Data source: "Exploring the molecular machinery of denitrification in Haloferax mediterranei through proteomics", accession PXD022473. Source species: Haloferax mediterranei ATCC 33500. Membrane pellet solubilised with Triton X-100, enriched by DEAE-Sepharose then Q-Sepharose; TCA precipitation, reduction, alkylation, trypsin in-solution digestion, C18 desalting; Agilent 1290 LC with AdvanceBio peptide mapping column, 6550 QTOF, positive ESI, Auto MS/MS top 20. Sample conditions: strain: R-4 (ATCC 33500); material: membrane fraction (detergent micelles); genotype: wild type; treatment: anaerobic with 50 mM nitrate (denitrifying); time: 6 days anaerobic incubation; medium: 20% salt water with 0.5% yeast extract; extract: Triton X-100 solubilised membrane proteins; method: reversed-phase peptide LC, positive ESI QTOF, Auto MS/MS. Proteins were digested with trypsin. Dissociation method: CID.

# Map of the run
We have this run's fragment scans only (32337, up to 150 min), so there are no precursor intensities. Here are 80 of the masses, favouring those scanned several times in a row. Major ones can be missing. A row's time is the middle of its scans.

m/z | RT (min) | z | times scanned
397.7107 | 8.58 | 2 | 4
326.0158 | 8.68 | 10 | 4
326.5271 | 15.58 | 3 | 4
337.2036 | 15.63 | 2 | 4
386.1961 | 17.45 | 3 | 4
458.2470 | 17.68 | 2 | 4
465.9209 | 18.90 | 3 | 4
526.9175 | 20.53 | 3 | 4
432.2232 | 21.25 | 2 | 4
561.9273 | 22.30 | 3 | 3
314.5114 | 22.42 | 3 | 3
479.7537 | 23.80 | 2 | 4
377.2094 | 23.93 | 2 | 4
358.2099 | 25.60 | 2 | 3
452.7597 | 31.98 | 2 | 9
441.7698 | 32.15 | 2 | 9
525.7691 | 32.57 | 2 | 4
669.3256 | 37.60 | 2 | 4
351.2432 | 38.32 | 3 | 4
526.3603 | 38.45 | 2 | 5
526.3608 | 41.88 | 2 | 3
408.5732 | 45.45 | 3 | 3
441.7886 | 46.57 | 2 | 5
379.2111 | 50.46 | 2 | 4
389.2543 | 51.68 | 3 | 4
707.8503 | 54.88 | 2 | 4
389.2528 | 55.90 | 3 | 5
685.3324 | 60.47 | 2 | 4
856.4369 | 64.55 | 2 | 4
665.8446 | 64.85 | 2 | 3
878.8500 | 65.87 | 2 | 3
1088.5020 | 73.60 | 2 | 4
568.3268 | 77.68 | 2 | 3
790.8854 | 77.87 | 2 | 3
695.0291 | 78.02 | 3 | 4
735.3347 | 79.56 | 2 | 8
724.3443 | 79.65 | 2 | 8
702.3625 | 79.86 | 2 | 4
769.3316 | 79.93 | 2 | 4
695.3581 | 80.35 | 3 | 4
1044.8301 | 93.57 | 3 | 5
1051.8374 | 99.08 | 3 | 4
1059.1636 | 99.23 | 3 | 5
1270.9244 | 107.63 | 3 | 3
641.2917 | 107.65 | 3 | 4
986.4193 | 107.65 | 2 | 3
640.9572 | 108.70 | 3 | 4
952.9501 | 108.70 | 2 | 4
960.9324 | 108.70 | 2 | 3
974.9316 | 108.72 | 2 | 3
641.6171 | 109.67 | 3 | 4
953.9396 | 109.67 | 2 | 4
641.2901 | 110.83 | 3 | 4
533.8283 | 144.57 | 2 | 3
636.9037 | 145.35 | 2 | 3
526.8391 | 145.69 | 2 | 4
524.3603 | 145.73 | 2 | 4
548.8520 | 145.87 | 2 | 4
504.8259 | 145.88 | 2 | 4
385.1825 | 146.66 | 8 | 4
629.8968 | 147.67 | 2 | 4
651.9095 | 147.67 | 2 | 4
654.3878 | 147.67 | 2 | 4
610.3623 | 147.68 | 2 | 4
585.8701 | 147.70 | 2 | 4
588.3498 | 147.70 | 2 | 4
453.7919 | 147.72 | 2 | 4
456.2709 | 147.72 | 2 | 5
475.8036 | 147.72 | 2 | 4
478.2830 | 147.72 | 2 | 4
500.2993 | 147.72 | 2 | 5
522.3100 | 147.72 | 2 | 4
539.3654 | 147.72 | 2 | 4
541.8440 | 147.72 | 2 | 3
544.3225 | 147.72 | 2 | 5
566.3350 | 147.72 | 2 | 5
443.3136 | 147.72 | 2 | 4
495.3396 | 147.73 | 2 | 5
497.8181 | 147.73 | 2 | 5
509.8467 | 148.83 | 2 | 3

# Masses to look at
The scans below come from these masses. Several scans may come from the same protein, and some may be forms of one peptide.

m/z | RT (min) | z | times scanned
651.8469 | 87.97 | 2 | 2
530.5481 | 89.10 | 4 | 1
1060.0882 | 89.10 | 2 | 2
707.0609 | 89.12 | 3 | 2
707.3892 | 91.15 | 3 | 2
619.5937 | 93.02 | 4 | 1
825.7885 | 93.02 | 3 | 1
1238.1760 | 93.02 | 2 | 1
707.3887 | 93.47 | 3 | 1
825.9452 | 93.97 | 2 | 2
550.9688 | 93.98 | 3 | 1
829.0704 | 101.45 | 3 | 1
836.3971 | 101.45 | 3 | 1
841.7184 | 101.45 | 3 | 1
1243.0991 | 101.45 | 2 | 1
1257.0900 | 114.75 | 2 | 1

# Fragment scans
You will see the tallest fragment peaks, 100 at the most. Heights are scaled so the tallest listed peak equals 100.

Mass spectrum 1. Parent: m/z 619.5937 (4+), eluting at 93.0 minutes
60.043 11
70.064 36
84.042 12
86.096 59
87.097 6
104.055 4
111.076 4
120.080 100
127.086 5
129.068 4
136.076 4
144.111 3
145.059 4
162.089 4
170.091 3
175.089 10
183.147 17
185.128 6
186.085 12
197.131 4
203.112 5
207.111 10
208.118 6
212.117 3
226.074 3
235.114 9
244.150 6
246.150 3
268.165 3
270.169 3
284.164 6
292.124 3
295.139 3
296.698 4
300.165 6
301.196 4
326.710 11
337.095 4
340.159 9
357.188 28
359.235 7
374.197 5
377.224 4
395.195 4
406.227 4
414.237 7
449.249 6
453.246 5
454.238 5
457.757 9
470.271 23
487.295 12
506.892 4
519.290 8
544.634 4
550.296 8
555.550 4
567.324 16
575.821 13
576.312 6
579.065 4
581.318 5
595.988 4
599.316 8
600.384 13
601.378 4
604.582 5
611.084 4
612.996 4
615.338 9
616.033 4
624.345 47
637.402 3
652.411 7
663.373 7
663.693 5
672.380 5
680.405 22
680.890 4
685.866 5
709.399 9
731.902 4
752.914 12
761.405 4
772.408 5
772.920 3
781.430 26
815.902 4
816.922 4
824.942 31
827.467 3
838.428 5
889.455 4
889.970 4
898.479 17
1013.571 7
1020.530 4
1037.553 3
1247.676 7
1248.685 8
Best match: [Carbamyl]-GQKLPIFSGSGLPHNDLALQIAR
Assignment confidence: 50%
Also possible: GQK[Carbamyl]LPIFSGSGLPHNDLALQIAR (confidence 40%)
Too few site-determining ions to place the modification firmly.
Fragment assignments for the first candidate:
imm(P) 70.064
imm(L/I) 86.096
imm(F) 120.080
int. SG 145.059
b3-H2O++ 170.091
int. LA 185.128
y4++ 244.150
int. GLP 268.165
b5++ 284.164
b3-NH3+ 340.159
b3+ 357.188
y3+ 359.235
b7++ 414.237
b8-NH3++ 449.249
b4-NH3+ 453.246
b8++ 457.757
b4+ 470.271
y4+ 487.295
y16+++ 550.296
b5+ 567.324
y10++ 575.821
y17+++ 599.316
y5+ 600.384
precursor-NH3++++ 615.338
y11++ 624.345
a6+ 652.411
b13++ 663.373
b19+++ 663.693
y12-NH3++ 672.380
b6+ 680.405
y12++ 680.890
y13++ 709.399
b14++ 731.902
y14++ 752.914
y15-H2O++ 772.408
y15-NH3++ 772.920
y15++ 781.430
y16++ 824.942
b7+ 827.467
y17-H2O++ 889.455
y17-NH3++ 889.970
y17++ 898.479
y9+ 1013.571
y11+ 1247.676
y11+ isotope 1248.685

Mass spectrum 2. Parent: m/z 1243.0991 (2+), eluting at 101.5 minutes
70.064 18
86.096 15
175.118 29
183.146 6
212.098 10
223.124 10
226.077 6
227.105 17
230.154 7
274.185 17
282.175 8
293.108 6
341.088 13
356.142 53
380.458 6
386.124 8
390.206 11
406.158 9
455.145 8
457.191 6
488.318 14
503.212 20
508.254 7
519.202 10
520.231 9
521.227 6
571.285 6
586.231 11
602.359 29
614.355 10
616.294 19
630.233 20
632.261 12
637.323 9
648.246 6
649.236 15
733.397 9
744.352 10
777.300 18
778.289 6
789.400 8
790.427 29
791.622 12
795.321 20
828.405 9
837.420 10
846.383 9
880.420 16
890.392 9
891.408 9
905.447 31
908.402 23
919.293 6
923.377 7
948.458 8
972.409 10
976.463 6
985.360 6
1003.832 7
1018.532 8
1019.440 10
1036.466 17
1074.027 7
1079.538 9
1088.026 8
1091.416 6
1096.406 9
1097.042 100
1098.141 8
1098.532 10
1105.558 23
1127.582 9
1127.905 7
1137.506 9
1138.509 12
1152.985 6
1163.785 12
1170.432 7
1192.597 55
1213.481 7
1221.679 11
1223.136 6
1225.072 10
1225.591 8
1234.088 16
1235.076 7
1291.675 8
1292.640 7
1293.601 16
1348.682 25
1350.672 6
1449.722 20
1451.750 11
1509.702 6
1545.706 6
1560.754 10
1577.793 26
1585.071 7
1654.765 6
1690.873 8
Best match: EYPEEFIQTGVSSIDGMNTLVR
Assignment confidence: 99%
Fragment assignments:
imm(P) 70.064
imm(L/I) 86.096
y1+ 175.118
y2+ 274.185
b2+ 293.108
int. PEE 356.142
int. EEF 406.158
y4+ 488.318
int. PEEF 503.212
b4+ 519.202
y5+ 602.359
int. PEEFI 616.294
b5-H2O+ 630.233
y12-H2O++ 637.323
b5+ 648.246
y6+ 733.397
int. PEEFIQ 744.352
b6-H2O+ 777.300
y15++ 789.400
y7+ 790.427
b6+ 795.321
y16-NH3++ 837.420
b7-H2O+ 890.392
y8+ 905.447
b7+ 908.402
y9+ 1018.532
b8-NH3+ 1019.440
b8+ 1036.466
y20-H2O++ 1088.026
y20++ 1097.042
y10+ 1105.558
b9+ 1137.506
b9+ isotope 1138.509
y11+ 1192.597
precursor-H2O++ 1234.088
y12+ 1291.675
b11+ 1293.601
y13+ 1348.682
y14+ 1449.722
y15-NH3+ 1560.754
y15+ 1577.793
y16+ 1690.873

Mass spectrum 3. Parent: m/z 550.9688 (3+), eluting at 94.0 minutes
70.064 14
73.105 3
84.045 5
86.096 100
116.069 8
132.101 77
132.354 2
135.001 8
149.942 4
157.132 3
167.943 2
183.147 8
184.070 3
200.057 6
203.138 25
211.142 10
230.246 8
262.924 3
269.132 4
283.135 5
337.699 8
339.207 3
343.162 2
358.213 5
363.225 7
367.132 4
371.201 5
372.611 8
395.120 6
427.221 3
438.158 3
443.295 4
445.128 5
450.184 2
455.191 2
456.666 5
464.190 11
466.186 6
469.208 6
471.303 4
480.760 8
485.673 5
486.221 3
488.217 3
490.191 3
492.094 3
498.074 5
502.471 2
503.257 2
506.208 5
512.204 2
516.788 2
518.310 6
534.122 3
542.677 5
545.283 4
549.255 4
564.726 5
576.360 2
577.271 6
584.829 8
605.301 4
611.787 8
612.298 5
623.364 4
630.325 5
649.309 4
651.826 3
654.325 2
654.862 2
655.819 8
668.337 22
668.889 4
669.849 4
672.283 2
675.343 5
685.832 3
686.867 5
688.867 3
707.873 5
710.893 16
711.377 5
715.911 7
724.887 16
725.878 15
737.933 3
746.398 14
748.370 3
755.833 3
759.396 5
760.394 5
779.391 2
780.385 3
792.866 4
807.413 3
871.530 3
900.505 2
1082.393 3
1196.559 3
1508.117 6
Best match: LPIFSGSGLPHNDLAL
Assignment confidence: 99%
Fragment assignments:
imm(P) 70.064
imm(L/I) 86.096
y1+ 132.101
a2+ 183.147
y2+ 203.138
b2+ 211.142
int. PIF 358.213
int. HND 367.132
b4+ 471.303
y5+ 545.283
int. PHNDL 577.271
y13-NH3++ 655.819
b13++ 668.337
b14++ 724.887
b8+ 759.396
b15++ 760.394
y7+ 779.391

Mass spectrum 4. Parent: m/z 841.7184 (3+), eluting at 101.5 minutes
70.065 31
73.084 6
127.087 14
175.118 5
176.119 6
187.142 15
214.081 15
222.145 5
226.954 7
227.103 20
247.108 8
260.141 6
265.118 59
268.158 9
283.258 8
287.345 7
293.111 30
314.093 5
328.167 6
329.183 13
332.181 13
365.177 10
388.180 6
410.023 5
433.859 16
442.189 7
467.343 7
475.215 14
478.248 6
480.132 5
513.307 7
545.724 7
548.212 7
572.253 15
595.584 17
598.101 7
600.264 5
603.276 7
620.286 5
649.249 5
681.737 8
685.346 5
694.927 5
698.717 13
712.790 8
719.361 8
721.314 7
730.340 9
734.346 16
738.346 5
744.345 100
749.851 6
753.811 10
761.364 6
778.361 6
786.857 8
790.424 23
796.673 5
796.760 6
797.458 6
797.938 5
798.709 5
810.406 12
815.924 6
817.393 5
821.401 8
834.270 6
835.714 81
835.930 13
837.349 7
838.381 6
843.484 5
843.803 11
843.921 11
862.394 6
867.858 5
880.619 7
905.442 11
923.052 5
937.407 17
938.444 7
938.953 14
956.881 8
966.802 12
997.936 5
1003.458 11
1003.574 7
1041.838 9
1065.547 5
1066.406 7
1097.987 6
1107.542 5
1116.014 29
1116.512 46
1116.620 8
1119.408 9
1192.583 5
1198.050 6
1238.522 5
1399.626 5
Best match: none found

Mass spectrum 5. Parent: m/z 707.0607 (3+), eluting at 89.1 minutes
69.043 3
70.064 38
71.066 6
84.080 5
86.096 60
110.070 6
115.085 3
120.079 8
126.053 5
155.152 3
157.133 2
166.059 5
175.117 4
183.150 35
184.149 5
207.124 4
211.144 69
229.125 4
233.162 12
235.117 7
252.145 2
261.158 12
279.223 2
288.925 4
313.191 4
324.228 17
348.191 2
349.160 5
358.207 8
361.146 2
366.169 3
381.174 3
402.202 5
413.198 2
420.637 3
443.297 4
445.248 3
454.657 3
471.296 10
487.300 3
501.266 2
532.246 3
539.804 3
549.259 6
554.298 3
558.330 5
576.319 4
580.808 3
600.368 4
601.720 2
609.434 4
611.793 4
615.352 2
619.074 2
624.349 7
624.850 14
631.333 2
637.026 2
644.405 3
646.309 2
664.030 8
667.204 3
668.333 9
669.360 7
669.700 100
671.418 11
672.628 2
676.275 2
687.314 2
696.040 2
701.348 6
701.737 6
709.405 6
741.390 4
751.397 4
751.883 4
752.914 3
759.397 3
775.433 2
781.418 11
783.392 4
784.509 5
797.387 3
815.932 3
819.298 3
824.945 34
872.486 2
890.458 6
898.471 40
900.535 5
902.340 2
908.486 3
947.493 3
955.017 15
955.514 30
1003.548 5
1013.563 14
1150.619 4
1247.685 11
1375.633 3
Compared with scan 3, the neutral mass is about 468.28 Da heavier. Shared peaks include that scan's b2+, b4+, b8+ and b13++. Moved by the same mass: scan 3's y2+ to 671.418 (y6+ here), y5+ to 1013.563 (y9+ here), y7+ to 1247.685 (y11+ here).
Best match: LPIFSGSGLPHNDLALQIAR
Assignment confidence: 99%
Fragment assignments:
imm(P) 70.064
imm(L/I) 86.096
imm(H) 110.070
imm(F) 120.079
y1+ 175.117
a2+ 183.150
int. PH-CO 207.124
b2+ 211.144
y2-NH3+ 229.125
int. PH 235.117
int. IF 261.158
b3+ 324.228
int. IFS 348.191
int. PHN 349.160
b4+ 471.296
y4+ 487.300
b5+ 558.330
b6+ 615.352
y11++ 624.349
b13++ 668.333
y19+++ 669.360
y6+ 671.418
y13++ 709.405
b8-H2O+ 741.390
b15-H2O++ 751.397
b15-NH3++ 751.883
y14++ 752.914
b8+ 759.397
y15++ 781.418
y7+ 784.509
y16-H2O++ 815.932
y16++ 824.945
b9+ 872.486
y17++ 898.471
y18++ 955.017
y18++ isotope 955.514
y19++ 1003.548
y9+ 1013.563
y10+ 1150.619
y11+ 1247.685

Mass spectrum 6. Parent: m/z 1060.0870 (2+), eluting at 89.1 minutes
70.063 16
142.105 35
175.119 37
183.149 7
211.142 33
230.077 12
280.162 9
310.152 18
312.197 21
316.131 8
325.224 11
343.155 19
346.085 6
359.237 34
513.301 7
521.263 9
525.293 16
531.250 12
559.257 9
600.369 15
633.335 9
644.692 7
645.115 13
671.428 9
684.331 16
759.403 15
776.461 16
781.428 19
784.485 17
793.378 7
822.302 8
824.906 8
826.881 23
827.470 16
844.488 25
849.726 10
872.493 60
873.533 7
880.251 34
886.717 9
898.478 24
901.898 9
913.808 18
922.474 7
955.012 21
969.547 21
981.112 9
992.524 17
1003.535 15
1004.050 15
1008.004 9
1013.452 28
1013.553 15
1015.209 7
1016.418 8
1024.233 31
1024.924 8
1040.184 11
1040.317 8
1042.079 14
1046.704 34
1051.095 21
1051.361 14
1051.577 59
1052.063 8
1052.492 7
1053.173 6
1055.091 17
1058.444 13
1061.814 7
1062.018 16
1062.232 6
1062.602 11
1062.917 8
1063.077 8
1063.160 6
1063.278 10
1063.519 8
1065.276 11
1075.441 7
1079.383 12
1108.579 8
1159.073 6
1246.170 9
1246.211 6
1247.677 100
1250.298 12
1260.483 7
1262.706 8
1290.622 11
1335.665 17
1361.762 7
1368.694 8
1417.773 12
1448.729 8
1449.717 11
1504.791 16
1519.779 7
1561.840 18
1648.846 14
Same neutral mass as scan 5, at another charge and at about the same time. Recurring here: that scan's b9+, y1+, y6+, y11+, y15++, y17++, y18++ and y19++.
Best match: LPIFSGSGLPHNDLALQIAR
Assignment confidence: 99%
Fragment assignments:
imm(P) 70.063
y1+ 175.119
a2+ 183.149
b2+ 211.142
y3+ 359.237
y6+ 671.428
b8+ 759.403
y15++ 781.428
a9+ 844.488
b9+ 872.493
y17++ 898.478
y18++ 955.012
b10+ 969.547
y19++ 1003.535
precursor-H2O++ 1051.095
precursor-NH3++ 1051.577
y11+ 1247.677
b13+ 1335.665
y13+ 1417.773
b14+ 1448.729
b15+ 1519.779
y15+ 1561.840
y16+ 1648.846

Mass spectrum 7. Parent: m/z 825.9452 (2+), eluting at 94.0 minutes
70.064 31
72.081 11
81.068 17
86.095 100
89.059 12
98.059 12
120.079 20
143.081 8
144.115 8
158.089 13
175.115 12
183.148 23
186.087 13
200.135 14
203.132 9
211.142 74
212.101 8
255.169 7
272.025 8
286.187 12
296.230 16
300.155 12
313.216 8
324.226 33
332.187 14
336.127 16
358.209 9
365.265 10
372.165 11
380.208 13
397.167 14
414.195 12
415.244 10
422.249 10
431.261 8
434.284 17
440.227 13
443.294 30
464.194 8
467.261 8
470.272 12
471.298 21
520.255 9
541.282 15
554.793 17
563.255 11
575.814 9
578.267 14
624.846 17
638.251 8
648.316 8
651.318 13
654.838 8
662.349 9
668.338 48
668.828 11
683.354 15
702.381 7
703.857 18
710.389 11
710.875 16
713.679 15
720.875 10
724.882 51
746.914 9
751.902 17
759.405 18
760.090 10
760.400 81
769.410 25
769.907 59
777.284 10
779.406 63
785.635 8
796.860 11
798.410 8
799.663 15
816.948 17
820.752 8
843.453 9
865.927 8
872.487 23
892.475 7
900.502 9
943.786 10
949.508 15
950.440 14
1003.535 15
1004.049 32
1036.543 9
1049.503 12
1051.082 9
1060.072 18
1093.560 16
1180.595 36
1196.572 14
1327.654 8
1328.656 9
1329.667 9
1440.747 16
The same neutral mass as scan 3, at another charge and at about the same time. Recurring here: that scan's b2+, b4+, b8+, b13++, b14++, b15++ and y7+.
Best match: LPIFSGSGLPHNDLAL
Assignment confidence: 99%
Fragment assignments:
imm(P) 70.064
imm(L/I) 86.095
imm(F) 120.079
a2+ 183.148
b2+ 211.142
a3+ 296.230
int. DLA 300.155
b3+ 324.226
int. NDLA 414.195
b4+ 471.298
b13++ 668.338
b7+ 702.381
y14++ 720.875
b14++ 724.882
b8+ 759.405
b15++ 760.400
y15++ 769.410
y7+ 779.406
precursor-H2O++ 816.948
b9+ 872.487
y8+ 892.475
y9+ 949.508
y10+ 1036.543
y11+ 1093.560
y12+ 1180.595
y13+ 1327.654
y13+ isotope 1328.656
y13+ 2nd isotope 1329.667
y14+ 1440.747

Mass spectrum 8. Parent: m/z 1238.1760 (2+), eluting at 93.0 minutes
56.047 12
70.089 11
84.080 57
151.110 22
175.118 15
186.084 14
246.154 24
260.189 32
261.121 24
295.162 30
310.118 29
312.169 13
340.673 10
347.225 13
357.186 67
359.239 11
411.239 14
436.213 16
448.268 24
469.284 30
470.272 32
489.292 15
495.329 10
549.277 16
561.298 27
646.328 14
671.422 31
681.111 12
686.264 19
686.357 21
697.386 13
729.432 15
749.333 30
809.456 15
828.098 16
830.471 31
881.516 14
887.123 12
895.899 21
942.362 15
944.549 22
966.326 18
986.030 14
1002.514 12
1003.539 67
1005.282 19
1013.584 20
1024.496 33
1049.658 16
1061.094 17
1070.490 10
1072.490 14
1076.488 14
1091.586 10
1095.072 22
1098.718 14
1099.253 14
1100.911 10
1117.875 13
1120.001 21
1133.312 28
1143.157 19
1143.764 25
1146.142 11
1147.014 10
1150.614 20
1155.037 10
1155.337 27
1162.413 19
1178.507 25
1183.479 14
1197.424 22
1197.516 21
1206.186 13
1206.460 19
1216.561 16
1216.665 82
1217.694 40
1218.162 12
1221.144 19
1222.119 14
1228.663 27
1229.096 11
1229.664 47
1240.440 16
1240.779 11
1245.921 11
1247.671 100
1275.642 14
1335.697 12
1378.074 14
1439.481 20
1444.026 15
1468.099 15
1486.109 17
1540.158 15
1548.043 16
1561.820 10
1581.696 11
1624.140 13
Relative to scan 5, this peptide measures about 356.18 Da heavier. Recurring here: scan 5's y1+, y6+, y9+, y10+, y11+ and y19++. Moved by the same mass: that scan's b9+ to 1228.663 (b12+ here).
Best match: GQK[Carbamyl]LPIFSGSGLPHNDLALQIAR
Assignment confidence: 85%
Fragment assignments:
y1+ 175.118
b2+ 186.084
y2+ 246.154
b3+ 357.186
y3+ 359.239
y4-H2O+ 469.284
b4+ 470.272
int. K[Carbamyl]LPI 495.329
b11-H2O++ 549.277
y6+ 671.422
b7-H2O+ 809.456
y8-H2O+ 881.516
b19-H2O++ 986.030
y19++ 1003.539
y9+ 1013.584
y10+ 1150.614
b12+ 1228.663
precursor-NH3++ 1229.664
y11+ 1247.671
y15+ 1561.820

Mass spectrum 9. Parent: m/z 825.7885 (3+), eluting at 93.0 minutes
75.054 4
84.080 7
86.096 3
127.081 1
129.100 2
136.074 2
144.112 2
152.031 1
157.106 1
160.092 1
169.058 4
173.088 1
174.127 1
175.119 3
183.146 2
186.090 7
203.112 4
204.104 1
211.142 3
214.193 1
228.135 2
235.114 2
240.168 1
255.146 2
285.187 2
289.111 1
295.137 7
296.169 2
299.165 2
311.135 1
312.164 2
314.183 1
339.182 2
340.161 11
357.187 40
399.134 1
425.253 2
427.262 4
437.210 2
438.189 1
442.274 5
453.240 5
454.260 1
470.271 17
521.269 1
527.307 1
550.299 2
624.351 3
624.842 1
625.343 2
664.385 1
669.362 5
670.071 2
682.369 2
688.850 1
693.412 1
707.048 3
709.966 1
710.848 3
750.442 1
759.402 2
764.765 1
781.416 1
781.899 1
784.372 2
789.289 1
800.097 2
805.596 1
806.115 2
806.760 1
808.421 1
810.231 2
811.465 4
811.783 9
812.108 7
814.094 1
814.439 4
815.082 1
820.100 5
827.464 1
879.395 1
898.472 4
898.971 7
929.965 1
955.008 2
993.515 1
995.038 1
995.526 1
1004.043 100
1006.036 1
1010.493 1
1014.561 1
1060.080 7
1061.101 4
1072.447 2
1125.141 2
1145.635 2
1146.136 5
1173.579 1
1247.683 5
Best match: GQK[Carbamyl]LPIFSGSGLPHNDLALQIAR
Assignment confidence: 40%
Fragment assignments:
imm(L/I) 86.096
b2-NH3+ 169.058
y1+ 175.119
b2+ 186.090
b3-H2O+ 339.182
b3-NH3+ 340.161
b3+ 357.187
a4+ 442.274
b4-NH3+ 453.240
b4+ 470.271
b10-NH3++ 521.269
b5-NH3+ 550.299
y11++ 624.351
y15++ 781.416
precursor-NH3+++ 820.100
b7+ 827.464
y17++ 898.472
y17++ isotope 898.971
b18-NH3++ 929.965
y18++ 955.008
b19++ 995.038
y20++ 1060.080
y21++ 1145.635
y21++ isotope 1146.136
y11+ 1247.683

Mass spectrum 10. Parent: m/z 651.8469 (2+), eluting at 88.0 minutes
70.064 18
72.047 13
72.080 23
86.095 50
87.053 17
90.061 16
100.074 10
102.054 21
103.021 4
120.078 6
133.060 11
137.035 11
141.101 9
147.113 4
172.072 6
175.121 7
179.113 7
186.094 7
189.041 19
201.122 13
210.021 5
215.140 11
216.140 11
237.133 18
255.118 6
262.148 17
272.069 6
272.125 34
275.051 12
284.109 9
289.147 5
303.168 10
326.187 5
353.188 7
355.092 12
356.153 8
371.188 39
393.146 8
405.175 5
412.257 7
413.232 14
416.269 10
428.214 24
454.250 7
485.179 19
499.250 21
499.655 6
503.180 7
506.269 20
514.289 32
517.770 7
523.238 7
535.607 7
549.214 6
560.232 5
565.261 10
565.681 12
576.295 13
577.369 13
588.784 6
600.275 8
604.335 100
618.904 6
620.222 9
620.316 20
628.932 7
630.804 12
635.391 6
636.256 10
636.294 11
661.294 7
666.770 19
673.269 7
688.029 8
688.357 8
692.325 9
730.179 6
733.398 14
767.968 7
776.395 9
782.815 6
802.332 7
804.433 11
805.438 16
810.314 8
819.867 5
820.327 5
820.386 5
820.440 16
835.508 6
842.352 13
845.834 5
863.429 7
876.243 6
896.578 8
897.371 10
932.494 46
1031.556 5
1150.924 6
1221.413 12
Best match: [Carbamyl]-DIVGAAINPFSR
Assignment confidence: 90%
Fragment assignments:
imm(P) 70.064
imm(V) 72.080
imm(L/I) 86.095
y1+ 175.121
y2+ 262.148
b2+ 272.125
b3-H2O+ 353.188
b3+ 371.188
b4+ 428.214
b5+ 499.250
y4+ 506.269
y5+ 620.316
y6+ 733.398
y7+ 804.433
y9+ 932.494
y10+ 1031.556

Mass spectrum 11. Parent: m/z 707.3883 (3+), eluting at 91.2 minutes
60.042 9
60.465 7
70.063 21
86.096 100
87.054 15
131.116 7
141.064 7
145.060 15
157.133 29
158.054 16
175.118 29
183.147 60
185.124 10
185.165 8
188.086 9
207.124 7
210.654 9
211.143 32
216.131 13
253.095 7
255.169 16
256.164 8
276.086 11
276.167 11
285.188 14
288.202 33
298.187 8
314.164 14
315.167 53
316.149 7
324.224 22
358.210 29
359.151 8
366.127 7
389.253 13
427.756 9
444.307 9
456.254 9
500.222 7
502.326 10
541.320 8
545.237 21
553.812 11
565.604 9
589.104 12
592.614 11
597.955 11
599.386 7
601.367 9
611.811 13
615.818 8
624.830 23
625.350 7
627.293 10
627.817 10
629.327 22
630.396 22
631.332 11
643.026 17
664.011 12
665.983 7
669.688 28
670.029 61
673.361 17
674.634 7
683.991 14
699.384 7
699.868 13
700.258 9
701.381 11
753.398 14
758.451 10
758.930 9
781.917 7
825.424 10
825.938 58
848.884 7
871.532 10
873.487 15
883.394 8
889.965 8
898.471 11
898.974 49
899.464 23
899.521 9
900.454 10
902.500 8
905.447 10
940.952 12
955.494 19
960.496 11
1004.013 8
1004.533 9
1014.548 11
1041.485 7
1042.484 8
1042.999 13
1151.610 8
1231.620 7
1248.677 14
Relative to scan 5, this peptide measures about 0.98 Da heavier. Recurring here: that scan's b2+, b3+ and y1+. Moved by the same mass, divided by the ion's charge: that scan's y9+ to 1014.548, y10+ to 1151.610, y11+ to 1248.677, y11++ to 624.830, y14++ to 753.398.
Best match: LPIFSGSGLPHN[Deamidated]DLALQIAR
Assignment confidence: 65%
Also possible: LPIFSGSGLPHNDLALQ[Deamidated]IAR (confidence 35%)
Too few site-determining ions to place the modification firmly.
Fragment assignments for the first candidate:
imm(P) 70.063
imm(L/I) 86.096
y1+ 175.118
a2+ 183.147
b2+ 211.143
b3+ 324.224
int. PIF 358.210
b11++ 553.812
y11-H2O++ 615.818
y11++ 624.830
y19+++ 669.688
precursor-H2O+++ 701.381
y14++ 753.398
y15++ 781.917
y16++ 825.424
y17-H2O++ 889.965
y17++ 898.974
y8+ 899.521
y18++ 955.494
y19++ 1004.013
y9+ 1014.548
y10+ 1151.610
y11-NH3+ 1231.620
y11+ 1248.677

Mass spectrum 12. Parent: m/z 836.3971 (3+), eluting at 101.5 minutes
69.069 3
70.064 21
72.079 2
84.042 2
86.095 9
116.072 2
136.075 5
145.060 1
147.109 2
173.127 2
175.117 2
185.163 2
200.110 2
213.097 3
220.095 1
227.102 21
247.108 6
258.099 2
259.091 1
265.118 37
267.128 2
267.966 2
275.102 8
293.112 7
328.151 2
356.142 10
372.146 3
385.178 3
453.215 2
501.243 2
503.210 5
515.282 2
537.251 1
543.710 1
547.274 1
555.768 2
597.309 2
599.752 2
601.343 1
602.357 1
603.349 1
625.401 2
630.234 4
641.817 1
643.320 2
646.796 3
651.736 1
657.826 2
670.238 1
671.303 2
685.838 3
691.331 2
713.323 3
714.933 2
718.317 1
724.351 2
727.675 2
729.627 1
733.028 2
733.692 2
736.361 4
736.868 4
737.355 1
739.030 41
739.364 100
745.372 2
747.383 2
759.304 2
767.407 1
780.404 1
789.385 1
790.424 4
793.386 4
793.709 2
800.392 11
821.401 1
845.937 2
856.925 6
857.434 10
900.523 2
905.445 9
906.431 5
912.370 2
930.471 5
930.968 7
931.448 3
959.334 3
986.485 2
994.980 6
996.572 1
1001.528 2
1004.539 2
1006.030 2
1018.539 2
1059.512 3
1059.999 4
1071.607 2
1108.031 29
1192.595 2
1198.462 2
Best match: no reliable match

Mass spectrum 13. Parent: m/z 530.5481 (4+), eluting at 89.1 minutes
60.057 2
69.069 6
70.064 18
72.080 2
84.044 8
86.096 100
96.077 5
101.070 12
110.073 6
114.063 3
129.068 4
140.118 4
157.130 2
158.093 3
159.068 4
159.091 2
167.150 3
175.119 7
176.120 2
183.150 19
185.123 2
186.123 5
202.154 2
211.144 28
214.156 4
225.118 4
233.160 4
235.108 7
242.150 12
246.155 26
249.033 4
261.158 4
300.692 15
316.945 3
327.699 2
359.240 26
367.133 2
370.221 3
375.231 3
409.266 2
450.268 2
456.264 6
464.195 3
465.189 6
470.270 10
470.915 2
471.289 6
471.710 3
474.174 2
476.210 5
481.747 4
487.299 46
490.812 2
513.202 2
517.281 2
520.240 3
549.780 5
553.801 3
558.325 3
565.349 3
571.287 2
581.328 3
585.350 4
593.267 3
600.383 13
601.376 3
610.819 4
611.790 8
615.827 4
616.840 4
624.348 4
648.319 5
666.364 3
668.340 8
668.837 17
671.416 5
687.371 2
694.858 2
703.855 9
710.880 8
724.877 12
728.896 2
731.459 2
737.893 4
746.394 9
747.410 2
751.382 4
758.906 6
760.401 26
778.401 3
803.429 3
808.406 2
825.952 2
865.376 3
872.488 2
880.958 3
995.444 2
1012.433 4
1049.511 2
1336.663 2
The same neutral mass as scan 5, in a different charge state and at about the same time. Recurring here: scan 5's b4+, b5+, b9+, b13++, y1+, y4+, y6+ and y11++.
Best match: LPIFSGSGLPHNDLALQIAR
Assignment confidence: 99%
Fragment assignments:
imm(P) 70.064
imm(Q-NH3) 84.044
imm(L/I) 86.096
imm(Q) 101.070
imm(H) 110.073
y1-NH3+ 158.093
y1+ 175.119
y1+ isotope 176.120
a2+ 183.150
b2+ 211.144
int. LQ-CO 214.156
int. FS 235.108
int. LQ 242.150
y2+ 246.155
int. IF 261.158
y5++ 300.692
y6-NH3++ 327.699
y3+ 359.240
int. HND 367.133
y8++ 450.268
y4-NH3+ 470.270
b4+ 471.289
y4+ 487.299
b11++ 553.801
b5+ 558.325
y5+ 600.383
b12++ 610.819
y11-NH3++ 615.827
y11++ 624.348
b13++ 668.340
y6+ 671.416
b14++ 724.877
b15-H2O++ 751.382
b15++ 760.401
b9+ 872.488
b17++ 880.958

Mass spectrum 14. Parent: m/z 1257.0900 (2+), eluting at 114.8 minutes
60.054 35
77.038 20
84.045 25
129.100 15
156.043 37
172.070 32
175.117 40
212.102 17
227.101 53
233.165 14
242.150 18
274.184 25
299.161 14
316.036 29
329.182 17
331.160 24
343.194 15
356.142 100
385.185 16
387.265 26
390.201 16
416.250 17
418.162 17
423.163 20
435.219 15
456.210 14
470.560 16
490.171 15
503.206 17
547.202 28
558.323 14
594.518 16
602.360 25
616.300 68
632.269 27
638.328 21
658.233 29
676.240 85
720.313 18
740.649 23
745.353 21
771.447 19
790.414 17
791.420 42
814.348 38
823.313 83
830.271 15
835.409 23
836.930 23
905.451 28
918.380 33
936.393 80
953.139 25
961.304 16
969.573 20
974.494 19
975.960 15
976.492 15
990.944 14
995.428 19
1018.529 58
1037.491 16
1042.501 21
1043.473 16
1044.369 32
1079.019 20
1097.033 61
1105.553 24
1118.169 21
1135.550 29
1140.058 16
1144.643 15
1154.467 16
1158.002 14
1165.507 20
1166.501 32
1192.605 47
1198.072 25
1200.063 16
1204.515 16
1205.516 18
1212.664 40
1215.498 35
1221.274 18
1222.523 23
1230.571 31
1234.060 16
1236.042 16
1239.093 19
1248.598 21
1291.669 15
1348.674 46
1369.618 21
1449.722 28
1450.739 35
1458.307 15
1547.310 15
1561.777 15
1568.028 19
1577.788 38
Against scan 2, this peptide measures about 27.98 Da heavier. Recurring here: scan 2's y9+, y10+, y11+, y12+, y13+, y14+, y15+ and y20++. Shifted by that mass: scan 2's b5+ to 676.240, b6+ to 823.313, b7+ to 936.393, b9+ to 1165.507.
Best match: [Formyl]-EYPEEFIQTGVSSIDGMNTLVR
Assignment confidence: 90%
Fragment assignments:
imm(E-H2O) 84.045
y1+ 175.117
y2+ 274.184
int. NTL 329.182
int. GVSS 331.160
int. IQT 343.194
int. PEE 356.142
y3+ 387.265
int. EFI 390.201
b3+ 418.162
b4+ 547.202
y5+ 602.360
b5-H2O+ 658.233
b5+ 676.240
y7+ 790.414
b6+ 823.313
y16-H2O++ 836.930
y8+ 905.451
b7-H2O+ 918.380
b7+ 936.393
y9+ 1018.529
y20++ 1097.033
y10+ 1105.553
b9+ 1165.507
y11+ 1192.605
b10-H2O+ 1204.515
b10-NH3+ 1205.516
b10+ 1222.523
precursor-NH3++ 1248.598
y12+ 1291.669
y13+ 1348.674
y14+ 1449.722
y15+ 1577.788

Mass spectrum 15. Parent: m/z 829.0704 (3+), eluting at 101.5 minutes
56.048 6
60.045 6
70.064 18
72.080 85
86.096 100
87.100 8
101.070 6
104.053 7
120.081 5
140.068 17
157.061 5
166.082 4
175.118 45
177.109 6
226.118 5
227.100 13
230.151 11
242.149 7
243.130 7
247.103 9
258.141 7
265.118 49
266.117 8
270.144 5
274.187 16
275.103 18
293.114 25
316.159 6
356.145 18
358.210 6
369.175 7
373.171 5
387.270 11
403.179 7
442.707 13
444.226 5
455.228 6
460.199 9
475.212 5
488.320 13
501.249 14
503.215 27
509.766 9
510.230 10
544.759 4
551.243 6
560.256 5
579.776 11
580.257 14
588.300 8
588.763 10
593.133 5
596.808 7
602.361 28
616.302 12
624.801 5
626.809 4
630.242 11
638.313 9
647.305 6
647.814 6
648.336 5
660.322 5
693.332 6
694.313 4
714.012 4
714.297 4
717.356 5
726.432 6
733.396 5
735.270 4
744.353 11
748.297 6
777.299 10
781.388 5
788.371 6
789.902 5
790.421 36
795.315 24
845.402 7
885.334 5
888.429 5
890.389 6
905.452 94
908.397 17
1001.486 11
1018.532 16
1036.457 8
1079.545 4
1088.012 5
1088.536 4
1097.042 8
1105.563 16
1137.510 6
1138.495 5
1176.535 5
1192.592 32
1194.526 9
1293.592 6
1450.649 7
Same neutral mass as scan 2, in a different charge state and at about the same time. The peaks in common include that scan's y5+, y6+, y7+, y8+, y9+, y10+, y11+ and y20++.
Best match: EYPEEFIQTGVSSIDGMNTLVR
Assignment confidence: 99%
Fragment assignments:
imm(S) 60.045
imm(P) 70.064
imm(V) 72.080
imm(L/I) 86.096
imm(L/I) isotope 87.100
imm(Q) 101.070
imm(M) 104.053
imm(F) 120.081
y1+ 175.118
int. PE 227.100
int. IQ 242.149
a2+ 265.118
y2+ 274.187
b2-H2O+ 275.103
b2+ 293.114
int. PEE 356.145
int. SIDG 373.171
y3+ 387.270
int. SSID 403.179
y8-H2O++ 444.226
y4+ 488.320
y9-NH3++ 501.249
int. PEEF 503.215
y9++ 509.766
y11++ 596.808
y5+ 602.361
b5-H2O+ 630.242
y6+ 733.396
int. PEEFIQ 744.353
b6-H2O+ 777.299
y7+ 790.421
b6+ 795.315
y8-NH3+ 888.429
b7-H2O+ 890.389
y8+ 905.452
b7+ 908.397
y9+ 1018.532
b8+ 1036.457
y10-NH3+ 1088.536
y20++ 1097.042
y10+ 1105.563
b9+ 1137.510
y11+ 1192.592
b10+ 1194.526
b11+ 1293.592
b13-NH3+ 1450.649

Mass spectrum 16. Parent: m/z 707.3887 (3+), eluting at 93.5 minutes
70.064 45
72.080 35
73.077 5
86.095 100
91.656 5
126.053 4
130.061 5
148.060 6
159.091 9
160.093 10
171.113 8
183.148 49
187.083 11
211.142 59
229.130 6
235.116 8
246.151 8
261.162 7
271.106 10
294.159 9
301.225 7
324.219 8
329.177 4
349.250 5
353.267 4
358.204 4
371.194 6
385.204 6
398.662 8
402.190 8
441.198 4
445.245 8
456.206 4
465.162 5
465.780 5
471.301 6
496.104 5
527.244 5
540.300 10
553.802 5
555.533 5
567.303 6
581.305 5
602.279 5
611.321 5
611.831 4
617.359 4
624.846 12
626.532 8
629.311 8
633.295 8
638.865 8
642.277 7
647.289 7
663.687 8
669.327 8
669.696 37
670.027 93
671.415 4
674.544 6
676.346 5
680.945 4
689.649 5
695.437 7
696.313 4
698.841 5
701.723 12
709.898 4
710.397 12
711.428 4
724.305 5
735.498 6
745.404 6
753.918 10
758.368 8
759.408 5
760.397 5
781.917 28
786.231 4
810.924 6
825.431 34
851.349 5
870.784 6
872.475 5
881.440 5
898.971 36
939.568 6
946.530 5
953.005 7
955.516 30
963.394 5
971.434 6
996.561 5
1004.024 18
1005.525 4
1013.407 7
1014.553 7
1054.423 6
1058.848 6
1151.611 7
Compared with scan 13, this peptide measures about 0.98 Da heavier. Recurring here: scan 13's b2+, b4+, b9+, b11++ and y6+. Shifted by that mass, divided by the ion's charge: that scan's b12++ to 611.321, y11++ to 624.846.
Best match: LPIFSGSGLPHN[Deamidated]DLALQIAR
Assignment confidence: 85%
Also possible: LPIFSGSGLPHNDLALQ[Deamidated]IAR (confidence 10%)
Too few site-determining ions to place the modification firmly.
Fragment assignments for the first candidate:
imm(P) 70.064
imm(L/I) 86.095
int. GL 171.113
a2+ 183.148
b2+ 211.142
y2-NH3+ 229.130
int. IF 261.162
int. PIFS 445.245
b4+ 471.301
b11++ 553.802
y10-H2O++ 567.303
b12++ 611.321
y11++ 624.846
y19+++ 669.696
y6+ 671.415
precursor-NH3+++ 701.723
y13++ 709.898
b8+ 759.408
y15++ 781.917
y16++ 825.431
b9+ 872.475
y17++ 898.971
y18++ 955.516
y9-H2O+ 996.561
y19++ 1004.024
y9+ 1014.553
y10+ 1151.611

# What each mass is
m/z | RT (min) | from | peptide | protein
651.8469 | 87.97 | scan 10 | [Carbamyl]-DIVGAAINPFSR | atpB
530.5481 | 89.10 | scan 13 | LPIFSGSGLPHNDLALQIAR | atpB
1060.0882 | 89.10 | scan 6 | LPIFSGSGLPHNDLALQIAR | atpB
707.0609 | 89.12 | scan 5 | LPIFSGSGLPHNDLALQIAR | atpB
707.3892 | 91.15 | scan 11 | LPIFSGSGLPHN[Deamidated]DLALQIAR (site uncertain) | atpB
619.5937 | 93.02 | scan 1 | [Carbamyl]-GQKLPIFSGSGLPHNDLALQIAR (site uncertain) | atpB
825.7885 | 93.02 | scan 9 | GQK[Carbamyl]LPIFSGSGLPHNDLALQIAR (only a guess) | atpB, if the peptide is right
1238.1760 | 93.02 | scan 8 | GQK[Carbamyl]LPIFSGSGLPHNDLALQIAR | atpB
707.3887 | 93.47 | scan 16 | LPIFSGSGLPHN[Deamidated]DLALQIAR (site uncertain) | atpB
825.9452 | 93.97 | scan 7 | LPIFSGSGLPHNDLAL | atpB
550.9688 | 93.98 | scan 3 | LPIFSGSGLPHNDLAL | atpB
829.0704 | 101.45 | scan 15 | EYPEEFIQTGVSSIDGMNTLVR | atpB
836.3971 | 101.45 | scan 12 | no label | -
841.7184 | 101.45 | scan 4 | no label | -
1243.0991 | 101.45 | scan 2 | EYPEEFIQTGVSSIDGMNTLVR | atpB
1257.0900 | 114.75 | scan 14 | [Formyl]-EYPEEFIQTGVSSIDGMNTLVR | atpB

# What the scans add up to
- Scans 1, 2, 3, 5, 6, 7, 8, 10, 11, 13, 14, 15 and 16: 5 peptides of A-type ATP synthase subunit B (atpB, I3R1D2). These scans cover residues 108-164 of its 468 residues. Scan 9 may belong here too.